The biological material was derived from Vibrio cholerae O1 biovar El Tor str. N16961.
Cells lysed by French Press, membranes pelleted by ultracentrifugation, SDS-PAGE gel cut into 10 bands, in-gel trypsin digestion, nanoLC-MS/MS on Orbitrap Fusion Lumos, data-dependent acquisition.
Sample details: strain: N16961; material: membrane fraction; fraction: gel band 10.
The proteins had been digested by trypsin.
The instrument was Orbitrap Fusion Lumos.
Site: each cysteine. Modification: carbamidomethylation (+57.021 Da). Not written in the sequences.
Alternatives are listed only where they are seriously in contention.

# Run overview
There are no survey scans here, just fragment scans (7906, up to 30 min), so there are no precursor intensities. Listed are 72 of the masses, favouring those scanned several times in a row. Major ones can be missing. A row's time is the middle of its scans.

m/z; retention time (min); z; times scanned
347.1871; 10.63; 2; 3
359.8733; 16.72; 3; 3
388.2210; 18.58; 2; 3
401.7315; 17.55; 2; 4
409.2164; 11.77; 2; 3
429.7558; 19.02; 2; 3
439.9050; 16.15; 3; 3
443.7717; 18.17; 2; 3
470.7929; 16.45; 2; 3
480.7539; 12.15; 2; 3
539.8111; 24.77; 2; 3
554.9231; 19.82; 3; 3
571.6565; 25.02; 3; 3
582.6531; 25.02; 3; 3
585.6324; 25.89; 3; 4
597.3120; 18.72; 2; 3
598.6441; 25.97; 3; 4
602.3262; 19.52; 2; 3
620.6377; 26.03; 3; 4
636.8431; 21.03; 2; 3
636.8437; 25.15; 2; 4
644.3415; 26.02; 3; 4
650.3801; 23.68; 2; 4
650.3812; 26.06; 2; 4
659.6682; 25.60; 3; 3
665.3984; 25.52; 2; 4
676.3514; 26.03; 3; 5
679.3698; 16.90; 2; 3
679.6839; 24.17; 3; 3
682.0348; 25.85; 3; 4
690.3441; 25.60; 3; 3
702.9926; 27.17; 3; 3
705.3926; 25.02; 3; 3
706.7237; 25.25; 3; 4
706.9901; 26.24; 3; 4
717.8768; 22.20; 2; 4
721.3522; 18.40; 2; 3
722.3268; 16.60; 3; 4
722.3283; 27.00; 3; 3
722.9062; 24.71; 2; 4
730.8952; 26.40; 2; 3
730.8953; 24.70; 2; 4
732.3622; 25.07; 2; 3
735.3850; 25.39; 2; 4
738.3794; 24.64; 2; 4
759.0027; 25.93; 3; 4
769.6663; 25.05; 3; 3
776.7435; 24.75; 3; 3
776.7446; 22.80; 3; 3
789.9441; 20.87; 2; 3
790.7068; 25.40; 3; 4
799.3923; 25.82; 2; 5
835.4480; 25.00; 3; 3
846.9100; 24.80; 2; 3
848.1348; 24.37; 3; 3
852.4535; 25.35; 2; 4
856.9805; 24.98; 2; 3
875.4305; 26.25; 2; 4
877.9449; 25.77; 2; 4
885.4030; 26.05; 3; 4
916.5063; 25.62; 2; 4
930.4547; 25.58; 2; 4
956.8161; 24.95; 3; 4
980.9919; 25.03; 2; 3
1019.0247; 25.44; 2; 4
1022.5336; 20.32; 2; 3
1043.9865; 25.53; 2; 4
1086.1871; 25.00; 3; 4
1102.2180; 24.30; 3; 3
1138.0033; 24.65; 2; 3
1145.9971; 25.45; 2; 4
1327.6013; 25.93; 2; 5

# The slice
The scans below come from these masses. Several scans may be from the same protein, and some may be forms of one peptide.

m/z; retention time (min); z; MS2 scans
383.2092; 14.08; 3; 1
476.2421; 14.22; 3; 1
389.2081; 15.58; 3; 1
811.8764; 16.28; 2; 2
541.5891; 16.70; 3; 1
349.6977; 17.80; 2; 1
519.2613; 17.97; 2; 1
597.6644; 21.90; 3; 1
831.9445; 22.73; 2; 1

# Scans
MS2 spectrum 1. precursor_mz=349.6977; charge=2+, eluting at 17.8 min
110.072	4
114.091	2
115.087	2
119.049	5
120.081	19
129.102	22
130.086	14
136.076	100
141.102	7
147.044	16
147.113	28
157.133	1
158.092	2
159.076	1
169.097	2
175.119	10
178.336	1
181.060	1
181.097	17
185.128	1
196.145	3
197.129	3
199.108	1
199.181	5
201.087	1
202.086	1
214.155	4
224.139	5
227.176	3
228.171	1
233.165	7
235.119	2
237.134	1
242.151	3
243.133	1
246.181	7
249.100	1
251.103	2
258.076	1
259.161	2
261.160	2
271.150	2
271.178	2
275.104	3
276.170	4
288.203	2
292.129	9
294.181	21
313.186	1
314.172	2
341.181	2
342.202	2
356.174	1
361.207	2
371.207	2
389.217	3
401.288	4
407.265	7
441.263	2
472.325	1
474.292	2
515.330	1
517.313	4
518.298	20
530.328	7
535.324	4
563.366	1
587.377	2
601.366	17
Match: unassigned

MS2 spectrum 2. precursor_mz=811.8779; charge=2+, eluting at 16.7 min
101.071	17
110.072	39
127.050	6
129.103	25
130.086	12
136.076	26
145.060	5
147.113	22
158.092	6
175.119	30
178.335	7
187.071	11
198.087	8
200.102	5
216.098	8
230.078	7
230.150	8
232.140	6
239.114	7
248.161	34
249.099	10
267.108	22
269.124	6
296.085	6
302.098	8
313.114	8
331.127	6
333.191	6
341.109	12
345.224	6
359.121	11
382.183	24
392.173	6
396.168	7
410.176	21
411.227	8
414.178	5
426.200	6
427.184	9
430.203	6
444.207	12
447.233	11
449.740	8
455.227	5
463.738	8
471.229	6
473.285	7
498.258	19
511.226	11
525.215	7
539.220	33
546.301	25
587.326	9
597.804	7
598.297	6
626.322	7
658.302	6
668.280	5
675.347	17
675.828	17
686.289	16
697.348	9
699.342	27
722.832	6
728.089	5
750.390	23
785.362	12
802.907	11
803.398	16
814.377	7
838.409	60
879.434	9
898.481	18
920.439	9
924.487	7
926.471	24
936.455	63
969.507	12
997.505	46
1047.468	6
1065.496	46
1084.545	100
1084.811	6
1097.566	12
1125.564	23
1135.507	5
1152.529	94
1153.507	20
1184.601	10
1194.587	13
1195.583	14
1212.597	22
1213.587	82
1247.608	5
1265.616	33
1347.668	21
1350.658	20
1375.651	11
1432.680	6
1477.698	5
Match: GSQHEFVYEVNTGR
Reliability: 99%
Source protein: MSHA pilin protein MshB (VC_0408, Q9KUV4)
Annotation:
101.071,immonium Q
110.072,immonium H
127.050,b(2)-H2O
136.076,immonium Y
145.060,b(2)
158.092,y(1)-NH3
175.119,y(1)
232.140,y(2)
333.191,y(3)
382.183,a(4)
392.173,b(4)-H2O
396.168,int. HEF-H2O
410.176,b(4)
414.178,int. HEF
430.203,y(4)-NH3
444.207,int. EVNT
447.233,y(4)
511.226,a(5)
539.220,b(5)
546.301,y(5)
598.297,y(10)-H2O^2
668.280,b(6)-H2O
675.347,y(6)
675.828,y(11)^2
686.289,b(6)
785.362,b(7)
838.409,y(7)
920.439,y(8)-NH3
1084.545,y(9)
1195.583,y(10)-H2O
1213.587,y(10)
1350.658,y(11)
Further peaks fit a co-eluting peptide: ANERIDNIAQSYTK (2+, m/z 811.91): y(1) 147.113, y(2) 248.161, y(3) 411.227, b(4) 471.229, y(4) 498.258, y(6) 697.348, b(6) 699.342, y(8) 924.487, b(8) 926.471, b(9) 997.505, b(10) 1125.564, b(11) 1212.597

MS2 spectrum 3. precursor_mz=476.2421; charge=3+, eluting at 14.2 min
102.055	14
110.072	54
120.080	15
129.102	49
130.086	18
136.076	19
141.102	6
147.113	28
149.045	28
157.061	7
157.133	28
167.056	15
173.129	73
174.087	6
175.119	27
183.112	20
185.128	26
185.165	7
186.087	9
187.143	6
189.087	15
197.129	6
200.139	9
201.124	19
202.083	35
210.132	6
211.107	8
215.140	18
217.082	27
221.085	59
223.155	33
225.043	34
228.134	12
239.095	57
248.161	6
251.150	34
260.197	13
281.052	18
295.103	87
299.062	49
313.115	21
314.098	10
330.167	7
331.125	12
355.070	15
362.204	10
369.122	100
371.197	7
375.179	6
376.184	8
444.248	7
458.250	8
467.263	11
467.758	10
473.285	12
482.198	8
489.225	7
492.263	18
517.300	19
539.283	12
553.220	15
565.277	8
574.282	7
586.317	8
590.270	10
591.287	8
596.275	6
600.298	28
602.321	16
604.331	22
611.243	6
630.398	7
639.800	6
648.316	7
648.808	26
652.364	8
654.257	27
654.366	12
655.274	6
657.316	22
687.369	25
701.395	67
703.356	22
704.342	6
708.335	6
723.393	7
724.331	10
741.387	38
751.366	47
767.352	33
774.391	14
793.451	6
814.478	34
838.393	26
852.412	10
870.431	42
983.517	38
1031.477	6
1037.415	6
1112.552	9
Match: INSELESHEQIK
Reliability: 99%
Source protein: Long-chain-fatty-acid--CoA ligase, putative (VC_2341, Q9KPM6)
Annotation:
102.055,immonium E
110.072,immonium H
129.102,y(1)-H2O
130.086,y(1)-NH3
147.113,y(1)
200.139,a(2)
211.107,b(2)-NH3
228.134,b(2)
260.197,y(2)
313.115,int. NSE-H2O
330.167,int. SEL
331.125,int. NSE
371.197,y(6)^2
482.198,int. SHEQ
492.263,y(8)^2
517.300,y(4)
539.283,b(5)-H2O
591.287,y(10)-H2O^2
600.298,y(10)^2
648.316,y(11)-H2O^2
648.808,y(11)-NH3^2
654.366,y(5)
657.316,y(11)^2
741.387,y(6)
852.412,y(7)-H2O
870.431,y(7)
983.517,y(8)
1112.552,y(9)

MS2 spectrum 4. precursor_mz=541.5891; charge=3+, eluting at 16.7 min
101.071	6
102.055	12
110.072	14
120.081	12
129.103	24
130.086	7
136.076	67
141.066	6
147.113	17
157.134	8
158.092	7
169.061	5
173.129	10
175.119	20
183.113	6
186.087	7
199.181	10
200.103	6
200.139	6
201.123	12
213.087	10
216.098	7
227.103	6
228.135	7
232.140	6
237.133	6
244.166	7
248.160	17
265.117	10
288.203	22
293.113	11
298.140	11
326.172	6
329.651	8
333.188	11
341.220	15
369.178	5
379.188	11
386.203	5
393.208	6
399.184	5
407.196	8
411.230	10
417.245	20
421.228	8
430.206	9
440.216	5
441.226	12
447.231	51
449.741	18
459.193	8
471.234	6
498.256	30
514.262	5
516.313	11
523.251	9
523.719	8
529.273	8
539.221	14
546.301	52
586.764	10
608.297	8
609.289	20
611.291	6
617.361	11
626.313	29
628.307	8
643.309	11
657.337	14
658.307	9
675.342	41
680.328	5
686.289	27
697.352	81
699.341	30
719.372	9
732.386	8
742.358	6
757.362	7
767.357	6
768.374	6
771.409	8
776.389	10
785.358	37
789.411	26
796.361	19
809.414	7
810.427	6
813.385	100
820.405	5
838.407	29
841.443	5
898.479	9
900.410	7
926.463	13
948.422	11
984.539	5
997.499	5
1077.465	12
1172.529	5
Same neutral mass as scan 2, in a different charge state and at about the same time. Shared peaks include scan 2's b(7), y(1), y(2), y(3), y(4), y(5), y(6) and y(7).
Match: GSQHEFVYEVNTGR
Reliability: 99%
Source protein: MSHA pilin protein MshB (VC_0408, Q9KUV4)
Annotation:
101.071,immonium Q
102.055,immonium E
110.072,immonium H
120.081,immonium F
136.076,immonium Y
158.092,y(1)-NH3
175.119,y(1)
232.140,y(2)
333.188,y(3)
430.206,y(4)-NH3
447.231,y(4)
529.273,y(5)-NH3
539.221,b(5)
546.301,y(5)
657.337,y(6)-H2O
675.342,y(6)
686.289,b(6)
757.362,a(7)
785.358,b(7)
838.407,y(7)
948.422,b(8)
1077.465,b(9)
Further peaks fit a co-eluting peptide: ANERIDNIAQSYTK (3+, m/z 541.61): y(1) 147.113, b(2) 186.087, y(2) 248.160, b(4) 471.234, y(4) 498.256, y(5) 626.313, y(6) 697.352, b(6) 699.341, b(7) 813.385, b(8) 926.463, b(9) 997.499

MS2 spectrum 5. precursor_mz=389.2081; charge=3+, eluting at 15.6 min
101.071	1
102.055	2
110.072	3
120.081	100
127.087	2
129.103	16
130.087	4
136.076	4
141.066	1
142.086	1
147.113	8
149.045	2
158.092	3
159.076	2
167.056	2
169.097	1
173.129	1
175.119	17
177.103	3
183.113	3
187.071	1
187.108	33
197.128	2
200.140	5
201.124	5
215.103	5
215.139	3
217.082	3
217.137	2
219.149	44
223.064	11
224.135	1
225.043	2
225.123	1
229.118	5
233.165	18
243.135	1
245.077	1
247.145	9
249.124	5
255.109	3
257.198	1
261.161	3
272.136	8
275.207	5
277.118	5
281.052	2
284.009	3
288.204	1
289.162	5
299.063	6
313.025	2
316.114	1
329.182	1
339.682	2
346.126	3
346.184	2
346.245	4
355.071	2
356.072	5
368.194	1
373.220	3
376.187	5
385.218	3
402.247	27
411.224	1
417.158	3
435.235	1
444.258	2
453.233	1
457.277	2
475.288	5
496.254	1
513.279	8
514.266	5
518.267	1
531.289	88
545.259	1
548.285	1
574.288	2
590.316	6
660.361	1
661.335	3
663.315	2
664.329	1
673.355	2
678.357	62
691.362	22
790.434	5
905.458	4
Match: FLDVTDEAKK
Reliability: 99%
Source protein: MSHA pilin protein MshB (VC_0408, Q9KUV4)
Annotation:
102.055,immonium E
120.081,immonium F
129.103,y(1)-H2O
130.087,y(1)-NH3
147.113,y(1)
233.165,a(2)
257.198,y(2)-H2O
261.161,b(2)
275.207,y(2)
316.114,int. DEA
329.182,int. EAK
346.126,int. TDE
346.184,y(6)^2
346.245,y(3)
376.187,b(3)
453.233,y(8)^2
457.277,y(4)-H2O
475.288,y(4)
590.316,y(5)
673.355,y(6)-H2O
691.362,y(6)
790.434,y(7)
905.458,y(8)

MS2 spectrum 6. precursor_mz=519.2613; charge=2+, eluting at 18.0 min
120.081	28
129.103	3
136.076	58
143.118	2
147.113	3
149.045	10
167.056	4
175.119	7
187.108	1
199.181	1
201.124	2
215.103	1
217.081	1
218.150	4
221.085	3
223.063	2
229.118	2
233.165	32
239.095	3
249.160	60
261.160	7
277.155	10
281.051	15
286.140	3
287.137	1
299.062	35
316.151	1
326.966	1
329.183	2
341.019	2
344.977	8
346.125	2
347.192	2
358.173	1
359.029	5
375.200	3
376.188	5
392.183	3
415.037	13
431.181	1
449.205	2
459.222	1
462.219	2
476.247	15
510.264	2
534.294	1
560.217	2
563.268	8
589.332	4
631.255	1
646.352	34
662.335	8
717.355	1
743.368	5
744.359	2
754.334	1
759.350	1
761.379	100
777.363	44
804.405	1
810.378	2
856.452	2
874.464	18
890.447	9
Relative to scan 5, the neutral mass is about 128.09 Da lighter. The peaks in common include scan 5's b(2), b(3) and y(1). Shifted by that mass: that scan's y(3) to 218.150 (y(2) here), y(4) to 347.192 (y(3) here), y(5) to 462.219 (y(4) here), y(6) to 563.268 (y(5) here), y(7) to 662.335 (y(6) here).
Match: FLDVTDEAK
Reliability: 99%
Source protein: MSHA pilin protein MshB (VC_0408, Q9KUV4)
Annotation:
120.081,immonium F
129.103,y(1)-H2O
147.113,y(1)
201.124,y(2)-NH3
218.150,y(2)
233.165,a(2)
261.160,b(2)
316.151,int. DVT
329.183,y(3)-H2O
346.125,int. TDE
347.192,y(3)
358.173,b(3)-H2O
376.188,b(3)
431.181,int. DVTD
462.219,y(4)
563.268,y(5)
662.335,y(6)
759.350,y(7)-H2O
777.363,y(7)
890.447,y(8)
Further peaks fit a co-eluting peptide: YLDGLTAER (2+, m/z 519.27): y(1) 175.119, b(2) 277.155, y(3) 375.200, b(3) 392.183, b(4) 449.205, y(4) 476.247, y(5) 589.332, y(6) 646.352, y(7) 761.379, y(8) 874.464

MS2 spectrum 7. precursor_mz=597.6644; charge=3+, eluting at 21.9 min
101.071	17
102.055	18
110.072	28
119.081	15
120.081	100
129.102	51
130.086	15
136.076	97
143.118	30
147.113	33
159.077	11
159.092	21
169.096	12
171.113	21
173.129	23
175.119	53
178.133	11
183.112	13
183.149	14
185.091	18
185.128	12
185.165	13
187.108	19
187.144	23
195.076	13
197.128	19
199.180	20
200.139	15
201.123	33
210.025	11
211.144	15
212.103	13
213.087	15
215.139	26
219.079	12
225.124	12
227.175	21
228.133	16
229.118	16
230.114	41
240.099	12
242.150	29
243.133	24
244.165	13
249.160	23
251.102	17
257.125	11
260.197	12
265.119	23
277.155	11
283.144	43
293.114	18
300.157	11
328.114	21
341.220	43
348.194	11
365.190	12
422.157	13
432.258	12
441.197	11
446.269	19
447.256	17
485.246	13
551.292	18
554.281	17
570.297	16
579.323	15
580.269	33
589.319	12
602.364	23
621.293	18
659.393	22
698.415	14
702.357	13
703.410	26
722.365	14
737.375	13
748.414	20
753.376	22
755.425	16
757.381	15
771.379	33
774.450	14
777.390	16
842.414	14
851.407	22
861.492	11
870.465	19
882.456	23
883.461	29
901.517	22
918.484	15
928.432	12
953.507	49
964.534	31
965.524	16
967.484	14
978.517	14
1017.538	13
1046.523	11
Match: KASIEGVAGGFATGVLSAR
Reliability: 90%
Source protein: MSHA pilin protein MshB (VC_0408, Q9KUV4)
Annotation:
102.055,immonium E
120.081,immonium F
175.119,y(1)
183.112,b(2)-NH3
200.139,b(2)
446.269,y(4)
602.364,y(6)
703.410,y(7)
774.450,y(8)
870.465,b(10)
1017.538,b(11)

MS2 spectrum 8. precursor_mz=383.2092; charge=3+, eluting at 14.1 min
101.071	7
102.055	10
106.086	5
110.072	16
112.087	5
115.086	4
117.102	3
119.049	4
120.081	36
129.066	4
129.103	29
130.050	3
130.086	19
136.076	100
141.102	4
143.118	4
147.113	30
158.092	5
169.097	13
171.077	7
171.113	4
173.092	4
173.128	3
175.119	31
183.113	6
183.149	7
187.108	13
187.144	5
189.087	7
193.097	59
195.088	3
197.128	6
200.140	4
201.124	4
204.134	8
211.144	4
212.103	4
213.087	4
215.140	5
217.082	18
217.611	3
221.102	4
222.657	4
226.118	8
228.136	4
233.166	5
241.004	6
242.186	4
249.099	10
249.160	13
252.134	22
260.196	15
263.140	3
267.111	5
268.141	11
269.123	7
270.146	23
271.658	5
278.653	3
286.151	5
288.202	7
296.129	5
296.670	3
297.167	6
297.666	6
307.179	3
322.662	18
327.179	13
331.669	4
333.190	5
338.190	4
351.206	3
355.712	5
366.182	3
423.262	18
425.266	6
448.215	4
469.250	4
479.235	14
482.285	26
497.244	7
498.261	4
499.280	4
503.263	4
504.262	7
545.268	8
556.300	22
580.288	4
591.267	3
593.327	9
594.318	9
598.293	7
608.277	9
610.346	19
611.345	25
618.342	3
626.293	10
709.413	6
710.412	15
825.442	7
Match: ERPNEVYLK
Reliability: 99%
Source protein: Long-chain-fatty-acid--CoA ligase, putative (VC_2341, Q9KPM6)
Annotation:
102.055,a(1)
112.087,immonium R-NH3
129.103,y(1)-H2O
130.086,y(1)-NH3
136.076,immonium Y
147.113,y(1)
242.186,y(2)-H2O
260.196,y(2)
268.141,b(2)-H2O
269.123,b(2)-NH3
286.151,b(2)
366.182,b(3)-NH3
423.262,y(3)
469.250,a(4)
479.235,b(4)-H2O
497.244,b(4)
598.293,a(5)
608.277,b(5)-H2O
626.293,b(5)

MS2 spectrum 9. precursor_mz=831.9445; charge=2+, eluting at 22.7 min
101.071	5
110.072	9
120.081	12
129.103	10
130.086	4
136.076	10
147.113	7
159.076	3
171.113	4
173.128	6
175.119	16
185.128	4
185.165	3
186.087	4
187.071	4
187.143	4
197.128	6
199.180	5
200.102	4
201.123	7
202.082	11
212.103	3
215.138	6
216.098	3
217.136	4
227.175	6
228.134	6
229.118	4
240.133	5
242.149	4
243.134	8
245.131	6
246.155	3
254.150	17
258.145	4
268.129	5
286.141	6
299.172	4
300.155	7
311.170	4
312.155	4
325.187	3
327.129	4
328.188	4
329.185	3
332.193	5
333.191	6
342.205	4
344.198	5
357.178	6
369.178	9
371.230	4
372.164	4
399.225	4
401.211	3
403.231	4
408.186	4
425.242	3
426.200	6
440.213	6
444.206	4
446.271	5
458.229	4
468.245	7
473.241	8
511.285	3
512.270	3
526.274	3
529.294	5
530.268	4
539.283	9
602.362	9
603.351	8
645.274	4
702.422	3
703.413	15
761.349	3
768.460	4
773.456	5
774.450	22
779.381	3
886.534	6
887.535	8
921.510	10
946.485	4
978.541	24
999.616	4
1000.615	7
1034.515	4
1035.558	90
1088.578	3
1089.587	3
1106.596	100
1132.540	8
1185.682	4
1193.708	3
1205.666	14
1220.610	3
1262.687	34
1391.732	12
Compared with scan 7, this peptide measures about 128.10 Da lighter. Shared peaks include that scan's y(1), y(4), y(6), y(7) and y(8).
Match: ASIEGVAGGFATGVLSAR
Reliability: 99%
Source protein: MSHA pilin protein MshB (VC_0408, Q9KUV4)
Annotation:
120.081,immonium F
159.076,b(2)
171.113,int. VA
173.128,int. SI-CO
175.119,y(1)
186.087,int. AGG
187.071,int. EG
201.123,int. SI
215.138,int. IE-CO
228.134,int. GVA
240.133,int. TGV-H2O
243.134,int. IE
246.155,y(2)
254.150,b(3)-H2O
258.145,int. TGV
268.129,int. EGV-H2O
286.141,int. EGV
300.155,int. IEG
329.185,int. ATGV
333.191,y(3)
357.178,int. EGVA
371.230,int. TGVL
399.225,int. IEGV
401.211,b(4)
440.213,b(5)-H2O
446.271,y(4)
458.229,b(5)
539.283,b(6)-H2O
602.362,y(6)
703.413,y(7)
774.450,y(8)
921.510,y(9)
978.541,y(10)
1035.558,y(11)
1088.578,y(12)-H2O
1089.587,y(12)-NH3
1106.596,y(12)
1205.666,y(13)
1262.687,y(14)
1391.732,y(15)

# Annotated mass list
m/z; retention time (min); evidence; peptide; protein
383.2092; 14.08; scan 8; ERPNEVYLK; Long-chain-fatty-acid--CoA ligase, putative (Q9KPM6)
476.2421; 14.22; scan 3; INSELESHEQIK; Long-chain-fatty-acid--CoA ligase, putative (Q9KPM6)
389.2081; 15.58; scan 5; FLDVTDEAKK; MSHA pilin protein MshB (Q9KUV4)
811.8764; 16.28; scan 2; GSQHEFVYEVNTGR; MSHA pilin protein MshB (Q9KUV4)
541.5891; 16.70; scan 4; GSQHEFVYEVNTGR; MSHA pilin protein MshB (Q9KUV4)
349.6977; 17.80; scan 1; no label; -
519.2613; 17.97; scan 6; FLDVTDEAK; MSHA pilin protein MshB (Q9KUV4)
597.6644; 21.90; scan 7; KASIEGVAGGFATGVLSAR; MSHA pilin protein MshB (Q9KUV4)
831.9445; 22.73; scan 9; ASIEGVAGGFATGVLSAR; MSHA pilin protein MshB (Q9KUV4)

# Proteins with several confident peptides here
- Scans 2, 4, 5, 6, 7 and 9: 5 peptides of MSHA pilin protein MshB (VC_0408, Q9KUV4). These scans cover residues 43-70 and 177-190 of its 196 residues.
- Scans 3 and 8: 2 peptides of Long-chain-fatty-acid--CoA ligase, putative (VC_2341, Q9KPM6). These scans cover residues 29-37 and 504-515 of its 563 residues.